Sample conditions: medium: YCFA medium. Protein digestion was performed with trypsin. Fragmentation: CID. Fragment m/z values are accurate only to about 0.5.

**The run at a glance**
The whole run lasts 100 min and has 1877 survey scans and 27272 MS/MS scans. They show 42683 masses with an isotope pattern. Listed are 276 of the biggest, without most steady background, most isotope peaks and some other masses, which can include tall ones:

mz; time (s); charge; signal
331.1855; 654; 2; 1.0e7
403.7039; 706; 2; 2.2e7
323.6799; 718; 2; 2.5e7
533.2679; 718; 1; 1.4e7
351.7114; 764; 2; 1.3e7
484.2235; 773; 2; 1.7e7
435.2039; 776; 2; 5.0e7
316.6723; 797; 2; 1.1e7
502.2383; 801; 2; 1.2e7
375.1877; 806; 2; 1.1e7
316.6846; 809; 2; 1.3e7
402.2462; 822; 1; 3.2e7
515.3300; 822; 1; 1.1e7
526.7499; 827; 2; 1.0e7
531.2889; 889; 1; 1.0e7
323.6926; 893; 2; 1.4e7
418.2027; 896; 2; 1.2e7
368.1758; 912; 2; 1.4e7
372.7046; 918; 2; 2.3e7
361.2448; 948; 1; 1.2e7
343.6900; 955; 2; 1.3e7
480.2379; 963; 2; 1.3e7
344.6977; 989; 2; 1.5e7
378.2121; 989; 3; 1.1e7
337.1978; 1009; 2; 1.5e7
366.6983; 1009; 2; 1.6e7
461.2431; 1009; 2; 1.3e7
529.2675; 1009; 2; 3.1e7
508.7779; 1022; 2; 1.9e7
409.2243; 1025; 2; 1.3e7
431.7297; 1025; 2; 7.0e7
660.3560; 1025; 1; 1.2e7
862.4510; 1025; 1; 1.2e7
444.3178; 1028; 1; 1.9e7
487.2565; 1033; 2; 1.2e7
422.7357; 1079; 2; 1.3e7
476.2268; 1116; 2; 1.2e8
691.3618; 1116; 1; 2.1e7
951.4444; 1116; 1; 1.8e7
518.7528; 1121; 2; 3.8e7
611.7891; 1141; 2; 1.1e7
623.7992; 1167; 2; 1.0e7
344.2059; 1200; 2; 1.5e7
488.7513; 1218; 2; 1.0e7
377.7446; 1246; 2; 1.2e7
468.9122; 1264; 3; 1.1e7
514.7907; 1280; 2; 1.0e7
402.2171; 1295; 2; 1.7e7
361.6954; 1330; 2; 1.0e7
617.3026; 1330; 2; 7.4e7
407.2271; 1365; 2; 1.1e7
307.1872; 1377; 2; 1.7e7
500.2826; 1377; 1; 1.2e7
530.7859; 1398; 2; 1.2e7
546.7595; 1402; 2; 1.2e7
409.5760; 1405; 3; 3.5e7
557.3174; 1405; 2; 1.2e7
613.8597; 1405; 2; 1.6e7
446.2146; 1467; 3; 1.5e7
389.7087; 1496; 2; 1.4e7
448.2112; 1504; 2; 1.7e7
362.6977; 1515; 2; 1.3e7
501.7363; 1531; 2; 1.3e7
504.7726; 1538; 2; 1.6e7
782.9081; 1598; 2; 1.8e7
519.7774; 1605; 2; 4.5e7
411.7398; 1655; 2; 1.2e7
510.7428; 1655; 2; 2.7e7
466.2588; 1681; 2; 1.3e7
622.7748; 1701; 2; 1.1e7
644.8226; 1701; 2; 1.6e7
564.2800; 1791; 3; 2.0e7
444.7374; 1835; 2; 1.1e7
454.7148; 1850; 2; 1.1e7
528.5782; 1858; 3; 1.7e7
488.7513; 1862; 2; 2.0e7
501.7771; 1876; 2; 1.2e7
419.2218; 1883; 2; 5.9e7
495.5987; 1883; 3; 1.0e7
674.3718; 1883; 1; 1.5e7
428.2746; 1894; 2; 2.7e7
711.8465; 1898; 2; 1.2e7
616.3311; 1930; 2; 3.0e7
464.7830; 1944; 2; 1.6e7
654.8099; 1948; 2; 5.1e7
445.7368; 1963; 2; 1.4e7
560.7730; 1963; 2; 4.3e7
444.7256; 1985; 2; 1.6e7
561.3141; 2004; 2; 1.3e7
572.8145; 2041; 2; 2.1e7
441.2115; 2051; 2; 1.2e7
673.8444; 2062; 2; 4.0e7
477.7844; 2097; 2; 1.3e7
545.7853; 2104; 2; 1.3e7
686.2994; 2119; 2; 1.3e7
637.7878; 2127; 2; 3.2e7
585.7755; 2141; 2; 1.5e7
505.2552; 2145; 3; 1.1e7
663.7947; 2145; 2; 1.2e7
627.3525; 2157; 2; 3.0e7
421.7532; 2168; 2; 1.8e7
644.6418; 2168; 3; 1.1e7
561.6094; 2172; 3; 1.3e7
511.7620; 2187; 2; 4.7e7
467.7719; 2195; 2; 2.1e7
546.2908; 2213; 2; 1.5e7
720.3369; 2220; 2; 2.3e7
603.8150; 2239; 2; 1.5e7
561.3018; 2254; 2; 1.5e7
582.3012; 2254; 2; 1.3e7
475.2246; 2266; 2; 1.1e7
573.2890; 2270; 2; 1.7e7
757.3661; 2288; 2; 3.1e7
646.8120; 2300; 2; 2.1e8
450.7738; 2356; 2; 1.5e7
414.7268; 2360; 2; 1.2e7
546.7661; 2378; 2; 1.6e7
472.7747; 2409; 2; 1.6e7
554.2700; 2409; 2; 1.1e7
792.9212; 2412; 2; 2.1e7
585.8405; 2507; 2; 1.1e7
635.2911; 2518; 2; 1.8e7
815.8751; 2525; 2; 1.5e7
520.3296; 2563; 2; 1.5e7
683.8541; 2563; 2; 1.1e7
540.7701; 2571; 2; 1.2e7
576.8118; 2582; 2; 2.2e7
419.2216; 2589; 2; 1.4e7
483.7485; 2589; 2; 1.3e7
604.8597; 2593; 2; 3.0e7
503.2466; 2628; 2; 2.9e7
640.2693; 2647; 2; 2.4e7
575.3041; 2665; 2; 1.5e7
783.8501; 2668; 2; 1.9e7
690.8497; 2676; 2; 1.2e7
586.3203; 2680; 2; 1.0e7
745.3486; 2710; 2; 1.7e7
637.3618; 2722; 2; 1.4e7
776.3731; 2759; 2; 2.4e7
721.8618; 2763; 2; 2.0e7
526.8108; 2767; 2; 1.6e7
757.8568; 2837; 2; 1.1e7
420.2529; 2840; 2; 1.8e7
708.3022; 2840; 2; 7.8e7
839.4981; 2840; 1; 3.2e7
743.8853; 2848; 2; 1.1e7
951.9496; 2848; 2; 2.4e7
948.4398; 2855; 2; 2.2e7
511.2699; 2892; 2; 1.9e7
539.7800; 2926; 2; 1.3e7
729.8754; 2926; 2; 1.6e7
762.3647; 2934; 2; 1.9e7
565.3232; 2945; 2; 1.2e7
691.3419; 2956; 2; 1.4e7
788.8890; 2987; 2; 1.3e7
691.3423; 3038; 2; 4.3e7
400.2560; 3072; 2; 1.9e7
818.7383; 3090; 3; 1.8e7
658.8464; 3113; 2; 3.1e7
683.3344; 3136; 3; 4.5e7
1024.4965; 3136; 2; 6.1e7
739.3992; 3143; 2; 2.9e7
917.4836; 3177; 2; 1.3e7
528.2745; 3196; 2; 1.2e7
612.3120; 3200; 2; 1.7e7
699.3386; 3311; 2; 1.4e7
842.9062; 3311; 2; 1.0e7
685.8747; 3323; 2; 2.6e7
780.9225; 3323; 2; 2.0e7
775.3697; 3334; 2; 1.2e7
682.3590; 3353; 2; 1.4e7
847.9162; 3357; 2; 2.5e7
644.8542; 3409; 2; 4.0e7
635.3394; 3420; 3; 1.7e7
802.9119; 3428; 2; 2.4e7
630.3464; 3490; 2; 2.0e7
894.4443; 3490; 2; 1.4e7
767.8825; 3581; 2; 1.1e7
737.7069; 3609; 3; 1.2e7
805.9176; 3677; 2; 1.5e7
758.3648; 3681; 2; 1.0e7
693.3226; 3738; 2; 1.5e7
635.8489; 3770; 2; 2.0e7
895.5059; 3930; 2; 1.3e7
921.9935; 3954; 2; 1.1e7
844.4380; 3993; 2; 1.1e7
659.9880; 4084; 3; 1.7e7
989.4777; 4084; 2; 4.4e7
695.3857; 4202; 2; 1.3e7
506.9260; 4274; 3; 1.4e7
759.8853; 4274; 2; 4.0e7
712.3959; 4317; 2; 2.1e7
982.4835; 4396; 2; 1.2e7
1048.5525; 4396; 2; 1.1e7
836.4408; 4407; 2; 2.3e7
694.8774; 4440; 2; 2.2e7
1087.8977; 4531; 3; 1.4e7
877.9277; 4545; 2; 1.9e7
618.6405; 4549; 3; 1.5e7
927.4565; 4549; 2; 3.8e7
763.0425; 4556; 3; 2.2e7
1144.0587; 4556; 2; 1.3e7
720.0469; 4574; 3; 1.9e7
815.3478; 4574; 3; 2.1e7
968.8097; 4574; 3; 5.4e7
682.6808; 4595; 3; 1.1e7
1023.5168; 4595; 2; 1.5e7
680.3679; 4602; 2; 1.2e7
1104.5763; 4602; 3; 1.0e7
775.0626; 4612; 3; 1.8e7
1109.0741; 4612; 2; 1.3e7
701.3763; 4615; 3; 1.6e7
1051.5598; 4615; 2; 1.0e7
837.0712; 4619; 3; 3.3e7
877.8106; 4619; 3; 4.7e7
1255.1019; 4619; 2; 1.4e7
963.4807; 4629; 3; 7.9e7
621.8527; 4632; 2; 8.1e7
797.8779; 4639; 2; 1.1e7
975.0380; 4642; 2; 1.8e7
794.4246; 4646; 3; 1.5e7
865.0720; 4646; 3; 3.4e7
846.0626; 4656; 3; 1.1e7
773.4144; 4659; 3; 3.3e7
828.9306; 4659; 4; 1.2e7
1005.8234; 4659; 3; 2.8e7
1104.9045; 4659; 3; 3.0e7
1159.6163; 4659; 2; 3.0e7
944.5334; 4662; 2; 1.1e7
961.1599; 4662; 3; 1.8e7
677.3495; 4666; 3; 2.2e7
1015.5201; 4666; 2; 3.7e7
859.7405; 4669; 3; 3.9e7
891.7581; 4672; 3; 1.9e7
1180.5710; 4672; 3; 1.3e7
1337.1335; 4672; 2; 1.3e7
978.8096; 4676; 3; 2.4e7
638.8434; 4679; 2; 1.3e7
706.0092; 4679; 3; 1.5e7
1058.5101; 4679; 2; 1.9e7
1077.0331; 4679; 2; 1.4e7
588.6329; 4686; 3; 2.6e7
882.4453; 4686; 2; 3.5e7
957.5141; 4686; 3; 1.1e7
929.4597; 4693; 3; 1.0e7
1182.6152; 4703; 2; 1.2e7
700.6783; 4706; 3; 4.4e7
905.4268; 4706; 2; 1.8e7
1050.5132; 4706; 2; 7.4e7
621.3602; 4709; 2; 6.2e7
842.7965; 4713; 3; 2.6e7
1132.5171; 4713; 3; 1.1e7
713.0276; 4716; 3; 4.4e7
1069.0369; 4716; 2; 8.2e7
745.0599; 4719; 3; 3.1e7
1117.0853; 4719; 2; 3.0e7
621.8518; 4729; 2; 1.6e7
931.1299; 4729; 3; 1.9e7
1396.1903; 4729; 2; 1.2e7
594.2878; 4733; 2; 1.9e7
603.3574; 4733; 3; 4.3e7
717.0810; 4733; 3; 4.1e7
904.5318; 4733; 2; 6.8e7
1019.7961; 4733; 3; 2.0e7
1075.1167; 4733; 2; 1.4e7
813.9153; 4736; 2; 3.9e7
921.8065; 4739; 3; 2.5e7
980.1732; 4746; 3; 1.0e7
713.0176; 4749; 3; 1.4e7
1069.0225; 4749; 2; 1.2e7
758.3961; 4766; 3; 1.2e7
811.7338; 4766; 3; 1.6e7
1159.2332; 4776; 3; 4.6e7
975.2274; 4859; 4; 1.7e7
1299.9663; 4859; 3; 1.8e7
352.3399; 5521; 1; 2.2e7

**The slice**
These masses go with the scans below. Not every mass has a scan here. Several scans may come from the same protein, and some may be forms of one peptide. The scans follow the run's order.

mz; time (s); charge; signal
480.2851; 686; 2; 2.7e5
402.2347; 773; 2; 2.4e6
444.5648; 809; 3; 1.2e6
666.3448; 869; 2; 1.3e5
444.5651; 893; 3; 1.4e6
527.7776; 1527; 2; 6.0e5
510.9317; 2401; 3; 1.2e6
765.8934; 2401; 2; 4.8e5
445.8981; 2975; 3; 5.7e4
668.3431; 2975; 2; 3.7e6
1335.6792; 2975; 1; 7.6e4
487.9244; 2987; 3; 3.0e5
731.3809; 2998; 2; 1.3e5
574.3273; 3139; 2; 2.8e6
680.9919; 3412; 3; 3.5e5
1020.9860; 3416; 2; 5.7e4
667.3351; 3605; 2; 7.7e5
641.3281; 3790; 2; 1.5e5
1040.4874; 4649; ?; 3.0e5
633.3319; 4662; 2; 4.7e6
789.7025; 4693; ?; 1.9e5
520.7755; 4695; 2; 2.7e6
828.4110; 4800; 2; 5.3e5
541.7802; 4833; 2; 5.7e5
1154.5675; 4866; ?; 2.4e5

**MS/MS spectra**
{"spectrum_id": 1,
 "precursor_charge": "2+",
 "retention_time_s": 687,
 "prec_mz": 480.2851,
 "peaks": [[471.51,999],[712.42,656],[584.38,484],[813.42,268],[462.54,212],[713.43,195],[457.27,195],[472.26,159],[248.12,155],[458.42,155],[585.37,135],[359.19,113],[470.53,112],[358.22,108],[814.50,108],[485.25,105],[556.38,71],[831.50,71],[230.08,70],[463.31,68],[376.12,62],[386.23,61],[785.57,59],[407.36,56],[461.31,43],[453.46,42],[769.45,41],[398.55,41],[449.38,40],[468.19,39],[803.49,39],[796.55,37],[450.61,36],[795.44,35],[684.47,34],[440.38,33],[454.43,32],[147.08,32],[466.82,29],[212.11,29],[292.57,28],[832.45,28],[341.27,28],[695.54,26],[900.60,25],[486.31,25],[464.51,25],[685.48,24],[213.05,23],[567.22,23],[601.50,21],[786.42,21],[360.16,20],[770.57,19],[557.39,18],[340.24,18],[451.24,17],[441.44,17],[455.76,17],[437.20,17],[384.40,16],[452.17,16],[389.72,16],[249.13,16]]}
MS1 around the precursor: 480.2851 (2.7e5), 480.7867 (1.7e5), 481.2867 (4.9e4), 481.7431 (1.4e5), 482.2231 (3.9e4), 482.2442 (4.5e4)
Proposed peptide: RTQVVQTK (0.99)
Protein: SseB protein N-terminal domain-containing protein (SAMN02745229_03530, A0A1M6DHJ7, Butyrivibrio fibrisolvens)
Peak annotations:
147.08,y1
248.12,y2
376.12,y3
803.49,y7
386.23,b3
485.25,b4
584.38,b5
712.42,b6
813.42,b7
359.19,y3-NH3
468.19,b4-NH3
567.22,b5-NH3
795.44,b7-H2O
358.22,a3 or y3-H2O
457.27,y4-H2O or a4
471.51,p-H2O 2+
360.16,y3-NH3 isotope
486.31,b4 isotope
585.37,b5 isotope
713.43,b6 isotope
814.50,b7 isotope

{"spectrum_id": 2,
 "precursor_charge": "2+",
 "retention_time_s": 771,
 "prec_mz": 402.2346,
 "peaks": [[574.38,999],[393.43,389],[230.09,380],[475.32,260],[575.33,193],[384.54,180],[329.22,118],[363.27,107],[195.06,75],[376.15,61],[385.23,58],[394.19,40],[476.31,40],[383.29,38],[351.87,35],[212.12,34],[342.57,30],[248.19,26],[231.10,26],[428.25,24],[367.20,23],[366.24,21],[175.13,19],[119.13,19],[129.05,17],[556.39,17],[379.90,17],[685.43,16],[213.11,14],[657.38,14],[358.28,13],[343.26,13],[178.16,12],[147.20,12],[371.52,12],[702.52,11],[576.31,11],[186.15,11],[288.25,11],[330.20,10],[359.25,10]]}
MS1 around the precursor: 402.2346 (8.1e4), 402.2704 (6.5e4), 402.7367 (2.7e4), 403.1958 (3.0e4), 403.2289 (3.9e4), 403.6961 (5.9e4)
Relative to scan 1, this peptide measures about 156.10 Da lighter. Recurring here: that scan's y2 and y3. Moved by the same mass: scan 1's b3 to 230.09 (b2 here), b4 to 329.22 (b3 here), b5 to 428.25 (b4 here), b7 to 657.38 (b6 here).
Proposed peptide: TQVVQTK (0.95)
Protein: SseB protein N-terminal domain-containing protein (SAMN02745229_03530, A0A1M6DHJ7, Butyrivibrio fibrisolvens)
Peak annotations:
248.19,y2
376.15,y3
475.32,y4
574.38,y5
351.87,y6 2+
230.09,b2
329.22,b3
428.25,b4
657.38,b6
212.12,b2-H2O
393.43,p-H2O 2+
476.31,y4 isotope
575.33,y5 isotope

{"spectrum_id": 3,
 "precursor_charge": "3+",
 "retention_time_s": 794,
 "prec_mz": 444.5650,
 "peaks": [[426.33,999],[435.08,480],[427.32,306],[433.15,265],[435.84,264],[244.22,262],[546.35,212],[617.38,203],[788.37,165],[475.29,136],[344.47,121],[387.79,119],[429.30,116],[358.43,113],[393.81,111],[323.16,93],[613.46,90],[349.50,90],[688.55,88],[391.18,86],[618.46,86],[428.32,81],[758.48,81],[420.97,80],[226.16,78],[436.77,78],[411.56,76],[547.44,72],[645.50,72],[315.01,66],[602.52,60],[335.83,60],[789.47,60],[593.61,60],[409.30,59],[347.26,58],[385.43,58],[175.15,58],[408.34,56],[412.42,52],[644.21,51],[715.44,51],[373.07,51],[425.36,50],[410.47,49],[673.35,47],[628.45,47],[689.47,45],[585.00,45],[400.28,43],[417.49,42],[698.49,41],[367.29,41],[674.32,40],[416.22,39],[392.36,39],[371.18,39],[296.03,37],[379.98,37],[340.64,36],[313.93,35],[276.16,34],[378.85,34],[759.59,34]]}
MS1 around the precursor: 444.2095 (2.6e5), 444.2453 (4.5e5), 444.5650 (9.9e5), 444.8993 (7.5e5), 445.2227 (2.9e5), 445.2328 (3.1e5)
Proposed peptide: KKEEEAAAQAEK (0.99)
Protein: SseB protein N-terminal domain-containing protein (SAMN02745229_03530, A0A1M6DHJ7, Butyrivibrio fibrisolvens)
Peak annotations:
276.16,y2
347.26,y3
475.29,y4
546.35,y5
617.38,y6
688.55,y7
409.30,y8 2+
602.52,y11 2+
715.44,b6
393.81,b7 2+
429.30,b8 2+
349.50,b6-H2O 2+
358.43,b6 2+ or a3
547.44,y5 isotope
618.46,y6 isotope
689.47,y7 isotope

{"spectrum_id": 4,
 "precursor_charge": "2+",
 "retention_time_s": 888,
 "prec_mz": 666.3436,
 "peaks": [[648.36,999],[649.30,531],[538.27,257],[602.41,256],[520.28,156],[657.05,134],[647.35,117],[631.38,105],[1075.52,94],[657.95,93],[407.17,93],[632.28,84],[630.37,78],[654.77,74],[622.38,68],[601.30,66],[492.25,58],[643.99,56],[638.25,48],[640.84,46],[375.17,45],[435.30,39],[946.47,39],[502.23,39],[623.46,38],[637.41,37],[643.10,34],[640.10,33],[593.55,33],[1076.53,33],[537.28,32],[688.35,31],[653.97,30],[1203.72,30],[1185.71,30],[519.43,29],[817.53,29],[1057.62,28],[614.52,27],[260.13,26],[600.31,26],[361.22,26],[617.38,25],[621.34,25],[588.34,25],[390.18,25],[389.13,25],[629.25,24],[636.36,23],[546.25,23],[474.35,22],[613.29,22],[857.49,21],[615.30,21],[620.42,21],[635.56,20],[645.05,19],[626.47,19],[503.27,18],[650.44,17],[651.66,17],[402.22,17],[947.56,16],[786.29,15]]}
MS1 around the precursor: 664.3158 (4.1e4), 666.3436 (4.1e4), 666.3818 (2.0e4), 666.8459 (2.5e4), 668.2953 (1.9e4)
Same neutral mass as scan 3, at another charge, but 2 min later. The peaks in common include scan 3's y5, y6, y7 and y11 2+.
Proposed peptide: KKEEEAAAQAEK (0.99)
Protein: SseB protein N-terminal domain-containing protein (SAMN02745229_03530, A0A1M6DHJ7, Butyrivibrio fibrisolvens)
Peak annotations:
546.25,y5
617.38,y6
688.35,y7
817.53,y8
946.47,y9
1075.52,y10
538.27,y10 2+
1203.72,y11
602.41,y11 2+
857.49,b8
600.31,y6-NH3
1057.62,y10-H2O
657.05,p-H2O 2+
947.56,y9 isotope
1076.53,y10 isotope

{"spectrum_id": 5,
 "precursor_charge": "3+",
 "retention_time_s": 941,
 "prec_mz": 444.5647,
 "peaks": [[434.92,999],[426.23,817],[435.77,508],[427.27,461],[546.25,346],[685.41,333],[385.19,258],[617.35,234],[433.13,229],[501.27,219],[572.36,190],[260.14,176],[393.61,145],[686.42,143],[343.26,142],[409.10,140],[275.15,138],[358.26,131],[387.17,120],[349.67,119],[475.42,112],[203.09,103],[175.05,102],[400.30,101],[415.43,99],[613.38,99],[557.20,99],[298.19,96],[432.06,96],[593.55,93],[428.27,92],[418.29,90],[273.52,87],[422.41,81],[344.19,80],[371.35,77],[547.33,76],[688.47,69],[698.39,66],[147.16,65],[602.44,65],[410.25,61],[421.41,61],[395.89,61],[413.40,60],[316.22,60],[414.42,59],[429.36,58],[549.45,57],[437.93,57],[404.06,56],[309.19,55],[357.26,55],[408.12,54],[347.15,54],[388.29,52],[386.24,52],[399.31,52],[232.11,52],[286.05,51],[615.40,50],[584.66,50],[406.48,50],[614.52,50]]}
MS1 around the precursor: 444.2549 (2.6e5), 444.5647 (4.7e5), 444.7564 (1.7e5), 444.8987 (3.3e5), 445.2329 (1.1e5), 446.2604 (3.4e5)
The same neutral mass as scan 4, in a different charge state. The peaks in common include scan 4's y5, y6, y7 and y11 2+.
Proposed peptide: KKEEEAAAQAEK (0.99)
Protein: SseB protein N-terminal domain-containing protein (SAMN02745229_03530, A0A1M6DHJ7, Butyrivibrio fibrisolvens)
Peak annotations:
147.16,y1
347.15,y3
475.42,y4
546.25,y5
617.35,y6
309.19,y6 2+
688.47,y7
409.10,y8 2+
602.44,y11 2+
393.61,b7 2+
358.26,b6 2+ or a3
593.55,b11 2+ or y11-H2O 2+
547.33,y5 isotope

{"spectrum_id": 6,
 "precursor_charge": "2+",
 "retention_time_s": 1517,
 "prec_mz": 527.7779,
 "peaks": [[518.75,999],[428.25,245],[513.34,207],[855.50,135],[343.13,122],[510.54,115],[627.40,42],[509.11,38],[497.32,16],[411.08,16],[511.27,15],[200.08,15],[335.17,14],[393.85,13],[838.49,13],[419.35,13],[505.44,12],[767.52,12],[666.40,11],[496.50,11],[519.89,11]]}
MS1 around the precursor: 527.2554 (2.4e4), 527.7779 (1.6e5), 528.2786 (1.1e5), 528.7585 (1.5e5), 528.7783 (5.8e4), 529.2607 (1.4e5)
Proposed peptide: QAPMNPQLR (0.98)
Protein: SseB protein N-terminal domain-containing protein (SAMN02745229_03530, A0A1M6DHJ7, Butyrivibrio fibrisolvens)
Peak annotations:
513.34,y4
627.40,y5
855.50,y7
428.25,b4
518.75,p-H2O 2+

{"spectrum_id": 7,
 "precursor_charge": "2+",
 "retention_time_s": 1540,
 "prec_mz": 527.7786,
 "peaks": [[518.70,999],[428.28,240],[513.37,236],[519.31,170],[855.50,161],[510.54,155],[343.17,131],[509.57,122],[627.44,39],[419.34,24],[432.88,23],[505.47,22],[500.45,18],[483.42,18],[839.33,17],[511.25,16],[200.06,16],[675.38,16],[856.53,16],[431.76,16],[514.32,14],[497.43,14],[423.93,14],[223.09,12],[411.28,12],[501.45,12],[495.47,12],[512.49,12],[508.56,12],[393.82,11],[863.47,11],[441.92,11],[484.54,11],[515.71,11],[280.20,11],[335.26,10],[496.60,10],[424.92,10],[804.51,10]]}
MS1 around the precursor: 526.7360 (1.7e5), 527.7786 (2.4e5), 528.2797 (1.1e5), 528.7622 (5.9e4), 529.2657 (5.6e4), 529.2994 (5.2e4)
Same precursor as scan 6 and at about the same time. Shared peaks include scan 6's b4, y4, y5 and y7.
Proposed peptide: QAPMNPQLR (0.75)
Protein: SseB protein N-terminal domain-containing protein (SAMN02745229_03530, A0A1M6DHJ7, Butyrivibrio fibrisolvens), if the peptide is right
Peak annotations:
513.37,y4
627.44,y5
855.50,y7
428.28,b4
518.70,p-H2O 2+
514.32,y4 isotope
856.53,y7 isotope

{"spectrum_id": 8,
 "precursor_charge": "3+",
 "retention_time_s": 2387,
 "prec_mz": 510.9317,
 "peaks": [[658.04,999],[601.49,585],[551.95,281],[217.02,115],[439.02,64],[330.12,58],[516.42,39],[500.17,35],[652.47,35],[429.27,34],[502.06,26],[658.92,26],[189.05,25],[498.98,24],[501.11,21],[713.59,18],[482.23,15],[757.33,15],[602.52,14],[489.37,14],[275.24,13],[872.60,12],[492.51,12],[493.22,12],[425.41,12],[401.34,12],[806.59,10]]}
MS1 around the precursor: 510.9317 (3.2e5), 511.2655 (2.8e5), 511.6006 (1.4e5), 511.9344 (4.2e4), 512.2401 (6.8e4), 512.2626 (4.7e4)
Proposed peptide: SEIVAPPNFADDKK (0.90)
Protein: SseB protein N-terminal domain-containing protein (SAMN02745229_03530, A0A1M6DHJ7, Butyrivibrio fibrisolvens)
Peak annotations:
516.42,y9 2+
551.95,y10 2+
601.49,y11 2+
658.04,y12 2+
439.02,y12 3+
217.02,b2
330.12,b3
429.27,b4
500.17,b5
189.05,a2

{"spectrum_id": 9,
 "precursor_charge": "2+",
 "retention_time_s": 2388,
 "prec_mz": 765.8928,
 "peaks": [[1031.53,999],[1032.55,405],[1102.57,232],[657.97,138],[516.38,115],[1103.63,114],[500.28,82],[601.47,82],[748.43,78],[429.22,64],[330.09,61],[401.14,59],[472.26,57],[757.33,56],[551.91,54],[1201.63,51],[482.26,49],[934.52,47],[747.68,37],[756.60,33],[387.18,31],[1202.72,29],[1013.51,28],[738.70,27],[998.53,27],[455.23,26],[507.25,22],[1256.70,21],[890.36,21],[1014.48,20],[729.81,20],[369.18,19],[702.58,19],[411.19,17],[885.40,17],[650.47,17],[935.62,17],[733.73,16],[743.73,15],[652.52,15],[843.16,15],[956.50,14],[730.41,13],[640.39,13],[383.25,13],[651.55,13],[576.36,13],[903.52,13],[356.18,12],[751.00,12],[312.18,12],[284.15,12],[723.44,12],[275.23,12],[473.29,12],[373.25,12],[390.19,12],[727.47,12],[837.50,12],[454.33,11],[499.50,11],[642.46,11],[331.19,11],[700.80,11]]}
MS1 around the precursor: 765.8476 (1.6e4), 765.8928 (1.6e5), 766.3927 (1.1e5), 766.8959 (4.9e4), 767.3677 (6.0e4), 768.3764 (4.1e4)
The same neutral mass as scan 8, at another charge and at about the same time. Recurring here: scan 8's b3, b4, b5, y9 2+, y10 2+, y11 2+ and y12 2+.
Proposed peptide: SEIVAPPNFADDKK (0.99)
Protein: SseB protein N-terminal domain-containing protein (SAMN02745229_03530, A0A1M6DHJ7, Butyrivibrio fibrisolvens)
Peak annotations:
934.52,y8
1031.53,y9
516.38,y9 2+
1102.57,y10
551.91,y10 2+
1201.63,y11
601.47,y11 2+
657.97,y12 2+
330.09,b3
429.22,b4
500.28,b5
1256.70,b12
1013.51,y9-H2O
507.25,y9-H2O 2+
482.26,b5-H2O
401.14,a4
472.26,a5
998.53,a10
935.62,y8 isotope
1032.55,y9 isotope
1103.63,y10 isotope
1202.72,y11 isotope

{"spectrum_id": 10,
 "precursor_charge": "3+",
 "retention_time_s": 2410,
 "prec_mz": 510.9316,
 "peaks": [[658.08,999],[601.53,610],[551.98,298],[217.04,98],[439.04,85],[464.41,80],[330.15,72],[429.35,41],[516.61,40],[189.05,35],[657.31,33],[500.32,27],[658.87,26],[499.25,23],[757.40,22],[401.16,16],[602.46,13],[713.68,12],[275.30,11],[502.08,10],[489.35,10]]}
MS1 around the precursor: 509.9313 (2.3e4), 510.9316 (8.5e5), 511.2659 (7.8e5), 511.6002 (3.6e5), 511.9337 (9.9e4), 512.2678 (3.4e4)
The same precursor as scan 8 and at about the same time. Shared peaks include scan 8's b3, b4, b5, y9 2+, y10 2+, y11 2+, y12 2+ and y12 3+.
Proposed peptide: SEIVAPPNFADDKK (0.90)
Protein: SseB protein N-terminal domain-containing protein (SAMN02745229_03530, A0A1M6DHJ7, Butyrivibrio fibrisolvens)
Peak annotations:
275.30,y2
516.61,y9 2+
551.98,y10 2+
601.53,y11 2+
658.08,y12 2+
439.04,y12 3+
217.04,b2
330.15,b3
429.35,b4
500.32,b5
189.05,a2

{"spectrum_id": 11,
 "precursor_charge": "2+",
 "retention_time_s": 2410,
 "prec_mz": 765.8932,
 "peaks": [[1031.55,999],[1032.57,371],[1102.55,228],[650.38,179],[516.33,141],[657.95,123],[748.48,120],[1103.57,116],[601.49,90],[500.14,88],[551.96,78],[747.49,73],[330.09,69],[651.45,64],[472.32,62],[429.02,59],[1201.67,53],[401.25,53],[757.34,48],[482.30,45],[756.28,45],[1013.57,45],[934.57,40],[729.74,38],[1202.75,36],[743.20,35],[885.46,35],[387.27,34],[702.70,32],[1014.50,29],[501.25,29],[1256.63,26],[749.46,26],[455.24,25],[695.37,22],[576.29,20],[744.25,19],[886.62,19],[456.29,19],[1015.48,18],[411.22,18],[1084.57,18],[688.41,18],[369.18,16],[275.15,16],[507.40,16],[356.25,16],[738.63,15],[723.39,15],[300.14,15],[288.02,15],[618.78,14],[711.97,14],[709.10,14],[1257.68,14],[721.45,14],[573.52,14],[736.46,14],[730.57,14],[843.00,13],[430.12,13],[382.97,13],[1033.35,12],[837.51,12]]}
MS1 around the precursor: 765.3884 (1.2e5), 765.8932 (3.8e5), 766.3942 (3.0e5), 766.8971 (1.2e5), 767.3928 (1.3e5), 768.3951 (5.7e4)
Same precursor as scan 9 and at about the same time. The peaks in common include scan 9's y8, y9, y9 2+, y10, y10 2+, y11, y11 2+ and y12 2+.
Proposed peptide: SEIVAPPNFADDKK (0.99)
Protein: SseB protein N-terminal domain-containing protein (SAMN02745229_03530, A0A1M6DHJ7, Butyrivibrio fibrisolvens)
Peak annotations:
934.57,y8
1031.55,y9
516.33,y9 2+
1102.55,y10
551.96,y10 2+
1201.67,y11
601.49,y11 2+
657.95,y12 2+
330.09,b3
500.14,b5
1256.63,b12
1013.57,y9-H2O
482.30,b5-H2O
401.25,a4
472.32,a5
501.25,b5 isotope
1032.57,y9 isotope
1103.57,y10 isotope
1202.75,y11 isotope
1257.68,b12 isotope

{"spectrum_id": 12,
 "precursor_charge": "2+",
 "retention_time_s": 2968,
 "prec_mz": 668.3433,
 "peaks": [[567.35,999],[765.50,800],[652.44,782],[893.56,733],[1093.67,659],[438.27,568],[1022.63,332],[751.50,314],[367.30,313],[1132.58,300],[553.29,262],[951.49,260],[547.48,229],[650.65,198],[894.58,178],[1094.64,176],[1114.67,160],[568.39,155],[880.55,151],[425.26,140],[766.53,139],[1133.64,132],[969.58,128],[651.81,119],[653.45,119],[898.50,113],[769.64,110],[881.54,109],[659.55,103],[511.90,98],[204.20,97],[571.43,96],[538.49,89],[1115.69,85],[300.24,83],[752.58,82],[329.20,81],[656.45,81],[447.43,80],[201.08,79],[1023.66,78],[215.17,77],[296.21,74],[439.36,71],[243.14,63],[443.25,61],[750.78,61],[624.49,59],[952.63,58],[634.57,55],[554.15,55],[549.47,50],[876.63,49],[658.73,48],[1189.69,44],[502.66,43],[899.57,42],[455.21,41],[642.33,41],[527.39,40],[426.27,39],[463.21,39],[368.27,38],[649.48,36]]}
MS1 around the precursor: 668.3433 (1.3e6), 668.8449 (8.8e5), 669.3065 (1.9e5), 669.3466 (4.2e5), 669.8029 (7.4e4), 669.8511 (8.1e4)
Proposed peptide: EIAEQVVEAYGK (0.99)
Protein: SseB protein N-terminal domain-containing protein (SAMN02745229_03530, A0A1M6DHJ7, Butyrivibrio fibrisolvens)
Peak annotations:
204.20,y2
367.30,y3
438.27,y4
567.35,y5
765.50,y7
893.56,y8
447.43,y8 2+
1022.63,y9
511.90,y9 2+
1093.67,y10
547.48,y10 2+
243.14,b2
443.25,b4
571.43,b5
769.64,b7
898.50,b8
969.58,b9
1132.58,b10
549.47,y5-H2O
649.48,y6-NH3
876.63,y8-NH3
538.49,y10-H2O 2+
296.21,b3-H2O
425.26,b4-H2O
553.29,b5-H2O
652.44,b6-H2O
751.50,b7-H2O
880.55,b8-H2O
951.49,b9-H2O
1114.67,b10-H2O
215.17,a2
642.33,a6
659.55,p-H2O 2+
368.27,y3 isotope
439.36,y4 isotope
554.15,b5-H2O isotope
568.39,y5 isotope
653.45,b6-H2O isotope
752.58,b7-H2O isotope
766.53,y7 isotope
894.58,y8 isotope
899.57,b8 isotope
1023.66,y9 isotope
1094.64,y10 isotope
1115.69,b10-H2O isotope
1133.64,b10 isotope

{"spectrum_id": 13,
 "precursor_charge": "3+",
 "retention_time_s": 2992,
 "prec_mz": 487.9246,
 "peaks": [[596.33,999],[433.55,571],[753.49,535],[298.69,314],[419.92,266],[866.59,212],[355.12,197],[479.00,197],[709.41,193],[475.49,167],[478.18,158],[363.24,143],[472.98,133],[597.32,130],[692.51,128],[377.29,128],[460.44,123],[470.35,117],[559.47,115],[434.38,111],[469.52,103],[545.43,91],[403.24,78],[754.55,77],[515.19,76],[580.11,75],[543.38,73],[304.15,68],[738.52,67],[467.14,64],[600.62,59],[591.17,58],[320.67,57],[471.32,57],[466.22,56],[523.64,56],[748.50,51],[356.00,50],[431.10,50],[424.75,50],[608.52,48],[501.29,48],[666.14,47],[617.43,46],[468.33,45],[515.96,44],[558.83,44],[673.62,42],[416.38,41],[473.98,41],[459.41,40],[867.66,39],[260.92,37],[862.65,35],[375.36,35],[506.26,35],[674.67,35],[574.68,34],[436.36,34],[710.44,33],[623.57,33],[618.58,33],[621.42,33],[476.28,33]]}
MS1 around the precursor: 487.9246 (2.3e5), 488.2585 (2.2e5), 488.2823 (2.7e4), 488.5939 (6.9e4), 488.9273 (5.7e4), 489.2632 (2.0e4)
Proposed peptide: KDEIGPLIYEER (0.99)
Protein: SseB protein N-terminal domain-containing protein (SAMN02745229_03530, A0A1M6DHJ7, Butyrivibrio fibrisolvens)
Peak annotations:
304.15,y2
596.33,y4
298.69,y4 2+
709.41,y5
460.44,y7 2+
545.43,y9 2+
543.38,b5
753.49,b7
377.29,b7 2+
866.59,b8
433.55,b8 2+
355.12,b3-H2O or y5 2+
597.32,y4 isotope
710.44,y5 isotope
754.55,b7 isotope
867.66,b8 isotope

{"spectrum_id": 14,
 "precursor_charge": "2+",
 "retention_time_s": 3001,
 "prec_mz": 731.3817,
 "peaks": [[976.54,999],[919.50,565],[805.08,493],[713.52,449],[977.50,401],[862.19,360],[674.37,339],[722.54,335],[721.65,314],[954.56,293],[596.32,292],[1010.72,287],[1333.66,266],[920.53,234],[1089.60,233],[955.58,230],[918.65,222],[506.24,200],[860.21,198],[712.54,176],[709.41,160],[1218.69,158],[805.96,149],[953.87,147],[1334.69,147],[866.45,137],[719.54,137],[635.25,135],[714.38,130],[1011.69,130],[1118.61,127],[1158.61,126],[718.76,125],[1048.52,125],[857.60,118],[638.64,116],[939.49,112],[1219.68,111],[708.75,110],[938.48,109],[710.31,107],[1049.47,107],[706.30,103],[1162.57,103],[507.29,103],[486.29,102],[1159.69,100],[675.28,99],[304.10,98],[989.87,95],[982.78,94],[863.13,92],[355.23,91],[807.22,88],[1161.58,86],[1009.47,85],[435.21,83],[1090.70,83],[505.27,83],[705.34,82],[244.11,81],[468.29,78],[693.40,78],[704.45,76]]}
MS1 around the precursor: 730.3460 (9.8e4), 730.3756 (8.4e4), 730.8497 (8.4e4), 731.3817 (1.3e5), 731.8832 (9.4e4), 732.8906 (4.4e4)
The same neutral mass as scan 13, in a different charge state and at about the same time. Shared peaks include that scan's b8, y2, y4 and y5.
Proposed peptide: KDEIGPLIYEER (0.99)
Protein: SseB protein N-terminal domain-containing protein (SAMN02745229_03530, A0A1M6DHJ7, Butyrivibrio fibrisolvens)
Peak annotations:
304.10,y2
596.32,y4
709.41,y5
919.50,y7
976.54,y8
1089.60,y9
1218.69,y10
1333.66,y11
244.11,b2
486.29,b4
866.45,b8
1158.61,b10
355.23,b3-H2O
468.29,b4-H2O
722.54,p-H2O 2+
920.53,y7 isotope
977.50,y8 isotope
1090.70,y9 isotope
1159.69,b10 isotope
1219.68,y10 isotope
1334.69,y11 isotope

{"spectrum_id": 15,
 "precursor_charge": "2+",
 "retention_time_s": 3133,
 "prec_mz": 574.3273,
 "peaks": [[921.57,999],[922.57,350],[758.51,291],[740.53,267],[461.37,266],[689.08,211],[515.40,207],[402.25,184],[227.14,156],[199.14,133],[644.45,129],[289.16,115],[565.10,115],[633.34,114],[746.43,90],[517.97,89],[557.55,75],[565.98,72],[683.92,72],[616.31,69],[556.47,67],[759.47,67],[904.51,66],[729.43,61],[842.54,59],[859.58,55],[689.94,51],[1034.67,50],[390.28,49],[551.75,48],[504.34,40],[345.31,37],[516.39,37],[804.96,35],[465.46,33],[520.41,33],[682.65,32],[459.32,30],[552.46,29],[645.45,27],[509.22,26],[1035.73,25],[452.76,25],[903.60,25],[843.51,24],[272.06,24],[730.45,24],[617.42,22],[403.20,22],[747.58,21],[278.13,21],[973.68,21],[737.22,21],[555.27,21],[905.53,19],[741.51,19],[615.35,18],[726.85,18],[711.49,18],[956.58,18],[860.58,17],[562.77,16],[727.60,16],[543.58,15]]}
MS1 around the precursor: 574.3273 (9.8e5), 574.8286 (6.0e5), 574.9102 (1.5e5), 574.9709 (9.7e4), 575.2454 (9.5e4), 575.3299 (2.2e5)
Proposed peptide: ILYNELLNR (0.99)
Protein: SseB protein N-terminal domain-containing protein (SAMN02745229_03530, A0A1M6DHJ7, Butyrivibrio fibrisolvens)
Peak annotations:
289.16,y2
402.25,y3
515.40,y4
644.45,y5
758.51,y6
921.57,y7
461.37,y7 2+
1034.67,y8
517.97,y8 2+
227.14,b2
390.28,b3
504.34,b4
633.34,b5
746.43,b6
859.58,b7
973.68,b8
272.06,y2-NH3
740.53,y6-H2O
903.60,y7-H2O
904.51,y7-NH3
615.35,b5-H2O
616.31,b5-NH3
729.43,b6-NH3
842.54,b7-NH3
199.14,a2
565.10,p-H2O 2+
403.20,y3 isotope
516.39,y4 isotope
617.42,b5-NH3 isotope
645.45,y5 isotope
730.45,b6-NH3 isotope
747.58,b6 isotope
759.47,y6 isotope
843.51,b7-NH3 isotope
860.58,b7 isotope
905.53,y7-NH3 isotope
922.57,y7 isotope
1035.73,y8 isotope

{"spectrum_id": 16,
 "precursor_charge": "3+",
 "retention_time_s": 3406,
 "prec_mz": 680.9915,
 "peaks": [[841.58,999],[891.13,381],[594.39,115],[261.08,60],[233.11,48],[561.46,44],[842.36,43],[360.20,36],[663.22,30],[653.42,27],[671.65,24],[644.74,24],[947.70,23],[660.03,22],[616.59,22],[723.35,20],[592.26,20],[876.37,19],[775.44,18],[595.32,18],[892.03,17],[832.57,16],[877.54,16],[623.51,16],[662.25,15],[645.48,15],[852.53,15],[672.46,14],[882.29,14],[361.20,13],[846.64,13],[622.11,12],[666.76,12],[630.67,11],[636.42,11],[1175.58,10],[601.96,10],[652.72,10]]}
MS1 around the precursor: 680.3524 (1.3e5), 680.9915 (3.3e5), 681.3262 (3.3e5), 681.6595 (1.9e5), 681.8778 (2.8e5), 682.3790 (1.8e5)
Proposed peptide: FIVPIQHEGPAEMMNDGR (0.90)
Protein: SseB protein N-terminal domain-containing protein (SAMN02745229_03530, A0A1M6DHJ7, Butyrivibrio fibrisolvens)
Peak annotations:
841.58,y15 2+
561.46,y15 3+
891.13,y16 2+
594.39,y16 3+
947.70,y17 2+
261.08,b2
360.20,b3
660.03,b12 2+
663.22,y12-H2O 2+
233.11,a2

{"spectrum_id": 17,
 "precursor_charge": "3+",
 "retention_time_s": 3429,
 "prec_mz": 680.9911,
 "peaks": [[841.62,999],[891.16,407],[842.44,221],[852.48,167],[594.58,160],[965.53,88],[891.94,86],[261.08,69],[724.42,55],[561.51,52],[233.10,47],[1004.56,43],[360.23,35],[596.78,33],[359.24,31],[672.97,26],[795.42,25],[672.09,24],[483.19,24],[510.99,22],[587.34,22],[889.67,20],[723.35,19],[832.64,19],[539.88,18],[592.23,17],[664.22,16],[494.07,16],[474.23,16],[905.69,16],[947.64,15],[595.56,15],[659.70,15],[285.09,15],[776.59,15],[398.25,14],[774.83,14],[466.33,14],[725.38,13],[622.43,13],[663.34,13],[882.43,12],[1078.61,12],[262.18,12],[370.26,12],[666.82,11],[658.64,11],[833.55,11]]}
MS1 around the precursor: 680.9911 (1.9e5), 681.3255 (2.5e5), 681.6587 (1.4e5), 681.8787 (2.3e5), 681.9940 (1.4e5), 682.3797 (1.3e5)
The same precursor as scan 16 and at about the same time. The peaks in common include that scan's b2, b3, y15 2+, y15 3+ and y16 2+.
Proposed peptide: FIVPIQHEGPAEMMNDGR (0.99)
Protein: SseB protein N-terminal domain-containing protein (SAMN02745229_03530, A0A1M6DHJ7, Butyrivibrio fibrisolvens)
Peak annotations:
852.48,y7
510.99,y9 2+
841.62,y15 2+
561.51,y15 3+
891.16,y16 2+
261.08,b2
360.23,b3
1004.56,b9-NH3
233.10,a2

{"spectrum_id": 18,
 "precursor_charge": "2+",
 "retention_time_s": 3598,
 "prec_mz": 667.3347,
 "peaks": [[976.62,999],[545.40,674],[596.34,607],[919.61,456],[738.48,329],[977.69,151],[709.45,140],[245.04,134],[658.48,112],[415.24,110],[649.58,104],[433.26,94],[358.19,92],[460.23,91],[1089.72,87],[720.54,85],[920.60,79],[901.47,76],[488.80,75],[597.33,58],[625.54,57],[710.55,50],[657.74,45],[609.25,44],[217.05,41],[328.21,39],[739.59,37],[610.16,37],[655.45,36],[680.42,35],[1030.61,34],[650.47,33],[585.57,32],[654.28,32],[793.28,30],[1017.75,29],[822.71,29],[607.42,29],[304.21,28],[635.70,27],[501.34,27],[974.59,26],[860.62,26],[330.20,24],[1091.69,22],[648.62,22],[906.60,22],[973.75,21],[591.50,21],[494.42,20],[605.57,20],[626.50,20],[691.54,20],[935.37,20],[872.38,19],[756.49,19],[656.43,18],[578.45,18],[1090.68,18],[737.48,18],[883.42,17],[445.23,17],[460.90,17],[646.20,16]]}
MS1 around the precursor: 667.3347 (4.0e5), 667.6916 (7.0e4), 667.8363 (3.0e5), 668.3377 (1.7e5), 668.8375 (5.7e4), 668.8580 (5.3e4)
Relative to scan 14, this peptide measures about 128.09 Da lighter. Recurring here: scan 14's y2, y4, y5, y7, y8 and y9. Shifted by that mass: that scan's b4 to 358.19 (b3 here), b8 to 738.48 (b7 here), b10 to 1030.61 (b9 here).
Proposed peptide: DEIGPLIYEER (0.99)
Protein: SseB protein N-terminal domain-containing protein (SAMN02745229_03530, A0A1M6DHJ7, Butyrivibrio fibrisolvens)
Peak annotations:
304.21,y2
433.26,y3
596.34,y4
709.45,y5
919.61,y7
460.23,y7 2+
976.62,y8
488.80,y8 2+
1089.72,y9
545.40,y9 2+
245.04,b2
358.19,b3
415.24,b4
738.48,b7
1030.61,b9
494.42,b5-H2O
607.42,b6-H2O
720.54,b7-H2O
330.20,a3
658.48,p-H2O 2+
597.33,y4 isotope
739.59,b7 isotope
920.60,y7 isotope
977.69,y8 isotope
1090.68,y9 isotope

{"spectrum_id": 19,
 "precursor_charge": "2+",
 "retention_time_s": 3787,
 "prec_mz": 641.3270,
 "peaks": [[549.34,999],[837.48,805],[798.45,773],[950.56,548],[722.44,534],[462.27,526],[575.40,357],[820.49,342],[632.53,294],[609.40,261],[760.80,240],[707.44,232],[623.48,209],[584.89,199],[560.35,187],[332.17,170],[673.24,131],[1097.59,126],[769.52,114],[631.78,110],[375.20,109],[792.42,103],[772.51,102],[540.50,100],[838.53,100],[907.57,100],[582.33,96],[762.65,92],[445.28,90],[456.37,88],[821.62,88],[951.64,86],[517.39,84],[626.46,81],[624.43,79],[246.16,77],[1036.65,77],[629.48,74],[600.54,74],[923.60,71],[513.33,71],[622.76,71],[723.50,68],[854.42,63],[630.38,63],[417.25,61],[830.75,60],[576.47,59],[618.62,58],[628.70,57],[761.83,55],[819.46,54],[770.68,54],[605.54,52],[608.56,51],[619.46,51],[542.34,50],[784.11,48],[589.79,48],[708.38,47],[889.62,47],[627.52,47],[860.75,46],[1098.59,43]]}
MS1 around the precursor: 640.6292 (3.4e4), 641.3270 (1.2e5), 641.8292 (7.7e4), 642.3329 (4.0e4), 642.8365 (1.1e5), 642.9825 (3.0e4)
Proposed peptide: LAM(ox)LDFLSEAR (0.99)
Protein: SseB protein N-terminal domain-containing protein (SAMN02745229_03530, A0A1M6DHJ7, Butyrivibrio fibrisolvens)
Peak annotations:
246.16,y2
375.20,y3
462.27,y4
575.40,y5
722.44,y6
837.48,y7
950.56,y8
1097.59,y9
549.34,y9 2+
584.89,y10 2+
332.17,b3
445.28,b4
560.35,b5
707.44,b6
820.49,b7
907.57,b8
1036.65,b9
819.46,y7-H2O
540.50,y9-H2O 2+
542.34,b5-H2O
889.62,b8-H2O
417.25,a4
632.53,p-H2O 2+
576.47,y5 isotope
708.38,b6 isotope
723.50,y6 isotope
821.62,b7 isotope
838.53,y7 isotope
951.64,y8 isotope
1098.59,y9 isotope

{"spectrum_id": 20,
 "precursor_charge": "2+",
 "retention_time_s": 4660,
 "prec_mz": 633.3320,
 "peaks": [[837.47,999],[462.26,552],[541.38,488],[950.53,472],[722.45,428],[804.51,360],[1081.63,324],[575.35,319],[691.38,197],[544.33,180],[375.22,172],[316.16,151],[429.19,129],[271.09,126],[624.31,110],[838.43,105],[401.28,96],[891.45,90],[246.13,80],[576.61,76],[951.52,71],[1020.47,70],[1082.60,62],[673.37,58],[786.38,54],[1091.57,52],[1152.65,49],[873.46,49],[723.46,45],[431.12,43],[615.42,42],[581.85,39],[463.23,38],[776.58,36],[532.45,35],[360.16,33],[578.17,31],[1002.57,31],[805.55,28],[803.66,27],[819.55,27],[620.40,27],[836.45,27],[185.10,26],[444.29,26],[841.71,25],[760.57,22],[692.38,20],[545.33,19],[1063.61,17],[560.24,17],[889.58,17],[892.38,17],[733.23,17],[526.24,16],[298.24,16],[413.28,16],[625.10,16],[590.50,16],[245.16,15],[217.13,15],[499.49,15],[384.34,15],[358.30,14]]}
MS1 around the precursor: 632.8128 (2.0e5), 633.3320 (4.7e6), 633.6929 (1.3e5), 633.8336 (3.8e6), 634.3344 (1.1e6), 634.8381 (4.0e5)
Compared with scan 19, this peptide measures about 15.99 Da lighter. Recurring here: scan 19's y2, y3, y4, y5, y6, y7 and y8. Moved by the same mass: that scan's b3 to 316.16, b4 to 429.19, b5 to 544.33, b6 to 691.38, b7 to 804.51.
Proposed peptide: LAMLDFLSEAR (0.99)
Protein: SseB protein N-terminal domain-containing protein (SAMN02745229_03530, A0A1M6DHJ7, Butyrivibrio fibrisolvens)
Peak annotations:
246.13,y2
375.22,y3
462.26,y4
575.35,y5
722.45,y6
837.47,y7
950.53,y8
1081.63,y9
541.38,y9 2+
1152.65,y10
185.10,b2
316.16,b3
429.19,b4
544.33,b5
691.38,b6
804.51,b7
891.45,b8
1020.47,b9
1091.57,b10
444.29,y4-H2O
819.55,y7-H2O
298.24,b3-H2O
673.37,b6-H2O
786.38,b7-H2O
873.46,b8-H2O
1002.57,b9-H2O
401.28,a4
624.31,p-H2O 2+
463.23,y4 isotope
545.33,b5 isotope
692.38,b6 isotope
723.46,y6 isotope
805.55,b7 isotope
838.43,y7 isotope
892.38,b8 isotope
951.52,y8 isotope
1082.60,y9 isotope

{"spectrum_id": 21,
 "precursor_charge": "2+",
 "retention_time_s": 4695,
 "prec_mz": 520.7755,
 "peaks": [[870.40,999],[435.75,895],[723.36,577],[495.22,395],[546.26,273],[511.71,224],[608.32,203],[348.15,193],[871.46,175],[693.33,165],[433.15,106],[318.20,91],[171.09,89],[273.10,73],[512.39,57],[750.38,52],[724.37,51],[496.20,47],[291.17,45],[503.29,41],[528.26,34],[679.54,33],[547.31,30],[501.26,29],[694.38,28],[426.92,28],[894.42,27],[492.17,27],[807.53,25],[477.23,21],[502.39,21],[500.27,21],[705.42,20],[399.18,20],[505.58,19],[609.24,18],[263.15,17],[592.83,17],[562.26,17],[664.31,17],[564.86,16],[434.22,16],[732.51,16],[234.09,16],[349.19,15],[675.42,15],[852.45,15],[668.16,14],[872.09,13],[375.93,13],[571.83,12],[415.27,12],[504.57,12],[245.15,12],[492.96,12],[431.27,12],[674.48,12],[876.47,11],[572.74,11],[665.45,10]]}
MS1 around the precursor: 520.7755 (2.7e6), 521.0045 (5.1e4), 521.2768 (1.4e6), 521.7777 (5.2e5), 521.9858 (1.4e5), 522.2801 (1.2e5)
Proposed peptide: GLFDLFGGSK (0.99)
Protein: SseB protein N-terminal domain-containing protein (SAMN02745229_03530, A0A1M6DHJ7, Butyrivibrio fibrisolvens)
Peak annotations:
291.17,y3
348.15,y4
495.22,y5
608.32,y6
723.36,y7
870.40,y8
435.75,y8 2+
492.17,y9 2+
171.09,b2
318.20,b3
433.15,b4
546.26,b5
693.33,b6
750.38,b7
807.53,b8
894.42,b9
273.10,y3-H2O
477.23,y5-H2O
528.26,b5-H2O
511.71,p-H2O 2+
434.22,b4 isotope
496.20,y5 isotope
547.31,b5 isotope
609.24,y6 isotope
694.38,b6 isotope
724.37,y7 isotope
871.46,y8 isotope

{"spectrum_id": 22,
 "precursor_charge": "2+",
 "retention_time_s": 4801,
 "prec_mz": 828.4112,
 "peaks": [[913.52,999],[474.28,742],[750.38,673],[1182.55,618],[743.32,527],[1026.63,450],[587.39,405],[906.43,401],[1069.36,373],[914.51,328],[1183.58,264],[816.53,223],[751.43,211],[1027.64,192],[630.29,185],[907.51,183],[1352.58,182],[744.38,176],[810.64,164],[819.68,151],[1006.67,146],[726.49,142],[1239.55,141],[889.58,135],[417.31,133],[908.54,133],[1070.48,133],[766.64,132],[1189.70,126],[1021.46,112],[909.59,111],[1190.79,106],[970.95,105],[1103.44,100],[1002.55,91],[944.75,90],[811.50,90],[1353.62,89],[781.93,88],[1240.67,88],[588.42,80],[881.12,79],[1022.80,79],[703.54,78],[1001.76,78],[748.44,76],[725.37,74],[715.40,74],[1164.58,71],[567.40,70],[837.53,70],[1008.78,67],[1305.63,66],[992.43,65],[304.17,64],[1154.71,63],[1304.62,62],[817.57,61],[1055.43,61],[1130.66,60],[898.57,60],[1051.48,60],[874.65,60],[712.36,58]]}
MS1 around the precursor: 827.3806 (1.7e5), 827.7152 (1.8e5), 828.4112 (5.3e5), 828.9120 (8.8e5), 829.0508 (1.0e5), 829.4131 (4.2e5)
Proposed peptide: GFFDYLYYLGIER (0.99)
Protein: SseB protein N-terminal domain-containing protein (SAMN02745229_03530, A0A1M6DHJ7, Butyrivibrio fibrisolvens)
Peak annotations:
304.17,y2
417.31,y3
474.28,y4
587.39,y5
750.38,y6
913.52,y7
1026.63,y8
1189.70,y9
1304.62,y10
726.49,y11 2+
630.29,b5
743.32,b6
906.43,b7
1069.36,b8
1182.55,b9
1239.55,b10
1352.58,b11
725.37,b6-H2O
1051.48,b8-H2O
1164.58,b9-H2O
715.40,a6
819.68,p-H2O 2+
588.42,y5 isotope
744.38,b6 isotope
751.43,y6 isotope
907.51,b7 isotope
914.51,y7 isotope
1027.64,y8 isotope
1070.48,b8 isotope
1183.58,b9 isotope
1190.79,y9 isotope
1240.67,b10 isotope
1353.62,b11 isotope

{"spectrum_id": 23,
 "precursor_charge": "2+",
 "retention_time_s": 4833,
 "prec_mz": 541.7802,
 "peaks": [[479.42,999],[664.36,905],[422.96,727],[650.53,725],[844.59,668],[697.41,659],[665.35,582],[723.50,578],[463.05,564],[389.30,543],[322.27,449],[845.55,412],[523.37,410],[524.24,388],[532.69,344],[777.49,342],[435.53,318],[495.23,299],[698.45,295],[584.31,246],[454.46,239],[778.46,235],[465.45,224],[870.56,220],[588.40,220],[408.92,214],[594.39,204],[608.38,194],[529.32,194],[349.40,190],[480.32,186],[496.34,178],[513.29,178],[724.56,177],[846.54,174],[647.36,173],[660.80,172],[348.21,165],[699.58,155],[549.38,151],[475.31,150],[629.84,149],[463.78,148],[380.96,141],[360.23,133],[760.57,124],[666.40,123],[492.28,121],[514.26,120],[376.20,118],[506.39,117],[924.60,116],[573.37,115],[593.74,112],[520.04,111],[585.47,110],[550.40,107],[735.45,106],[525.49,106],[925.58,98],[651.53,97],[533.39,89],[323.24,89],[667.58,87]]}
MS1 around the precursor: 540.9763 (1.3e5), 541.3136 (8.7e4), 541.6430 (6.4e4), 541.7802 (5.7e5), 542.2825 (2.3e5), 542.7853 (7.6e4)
Compared with scan 21, this peptide measures about 42.01 Da heavier. The peaks in common include scan 21's y4, y5, y6, y7 and y8. Shifted by that mass: that scan's b3 to 360.23, b4 to 475.31, b5 to 588.40, b6 to 735.45.
Proposed peptide: (ac)-GLFDLFGGSK (0.90)
Protein: SseB protein N-terminal domain-containing protein (SAMN02745229_03530, A0A1M6DHJ7, Butyrivibrio fibrisolvens)
Peak annotations:
348.21,y4
495.23,y5
608.38,y6
723.50,y7
870.56,y8
360.23,b3
475.31,b4
588.40,b5
735.45,b6
532.69,p-H2O 2+
724.56,y7 isotope

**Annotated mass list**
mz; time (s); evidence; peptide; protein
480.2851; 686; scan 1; RTQVVQTK; SseB protein N-terminal domain-containing protein (A0A1M6DHJ7)
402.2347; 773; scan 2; TQVVQTK; SseB protein N-terminal domain-containing protein (A0A1M6DHJ7)
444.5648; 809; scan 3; KKEEEAAAQAEK; SseB protein N-terminal domain-containing protein (A0A1M6DHJ7)
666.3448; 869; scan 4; KKEEEAAAQAEK; SseB protein N-terminal domain-containing protein (A0A1M6DHJ7)
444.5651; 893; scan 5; KKEEEAAAQAEK; SseB protein N-terminal domain-containing protein (A0A1M6DHJ7)
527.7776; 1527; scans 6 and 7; QAPMNPQLR; SseB protein N-terminal domain-containing protein (A0A1M6DHJ7)
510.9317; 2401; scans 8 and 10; SEIVAPPNFADDKK; SseB protein N-terminal domain-containing protein (A0A1M6DHJ7)
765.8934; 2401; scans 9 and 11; SEIVAPPNFADDKK; SseB protein N-terminal domain-containing protein (A0A1M6DHJ7)
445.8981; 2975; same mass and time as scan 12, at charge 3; EIAEQVVEAYGK; SseB protein N-terminal domain-containing protein (A0A1M6DHJ7)
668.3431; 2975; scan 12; EIAEQVVEAYGK; SseB protein N-terminal domain-containing protein (A0A1M6DHJ7)
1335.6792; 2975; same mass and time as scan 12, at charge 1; EIAEQVVEAYGK; SseB protein N-terminal domain-containing protein (A0A1M6DHJ7)
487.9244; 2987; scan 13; KDEIGPLIYEER; SseB protein N-terminal domain-containing protein (A0A1M6DHJ7)
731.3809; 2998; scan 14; KDEIGPLIYEER; SseB protein N-terminal domain-containing protein (A0A1M6DHJ7)
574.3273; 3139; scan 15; ILYNELLNR; SseB protein N-terminal domain-containing protein (A0A1M6DHJ7)
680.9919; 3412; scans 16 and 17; FIVPIQHEGPAEMMNDGR; SseB protein N-terminal domain-containing protein (A0A1M6DHJ7)
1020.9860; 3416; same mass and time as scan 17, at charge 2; FIVPIQHEGPAEMMNDGR; SseB protein N-terminal domain-containing protein (A0A1M6DHJ7)
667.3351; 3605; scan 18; DEIGPLIYEER; SseB protein N-terminal domain-containing protein (A0A1M6DHJ7)
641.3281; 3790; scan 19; LAM(ox)LDFLSEAR; SseB protein N-terminal domain-containing protein (A0A1M6DHJ7)
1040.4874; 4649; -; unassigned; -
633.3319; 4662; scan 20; LAMLDFLSEAR; SseB protein N-terminal domain-containing protein (A0A1M6DHJ7)
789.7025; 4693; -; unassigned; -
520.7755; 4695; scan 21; GLFDLFGGSK; SseB protein N-terminal domain-containing protein (A0A1M6DHJ7)
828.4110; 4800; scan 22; GFFDYLYYLGIER; SseB protein N-terminal domain-containing protein (A0A1M6DHJ7)
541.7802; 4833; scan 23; (ac)-GLFDLFGGSK; SseB protein N-terminal domain-containing protein (A0A1M6DHJ7)
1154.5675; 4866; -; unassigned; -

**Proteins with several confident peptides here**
- Scans 1, 2, 3, 4, 5, 6, 8, 9, 10, 11, 12, 13, 14, 15, 16, 17, 18, 19, 20, 21, 22 and 23: 13 peptides of SseB protein N-terminal domain-containing protein (SAMN02745229_03530, A0A1M6DHJ7, Butyrivibrio fibrisolvens). These scans cover residues 2-23, 73-84, 123-131, 163-174, 197-209, 224-257, 265-272 and 285-302 of its 457 residues. Scan 7 may belong here too.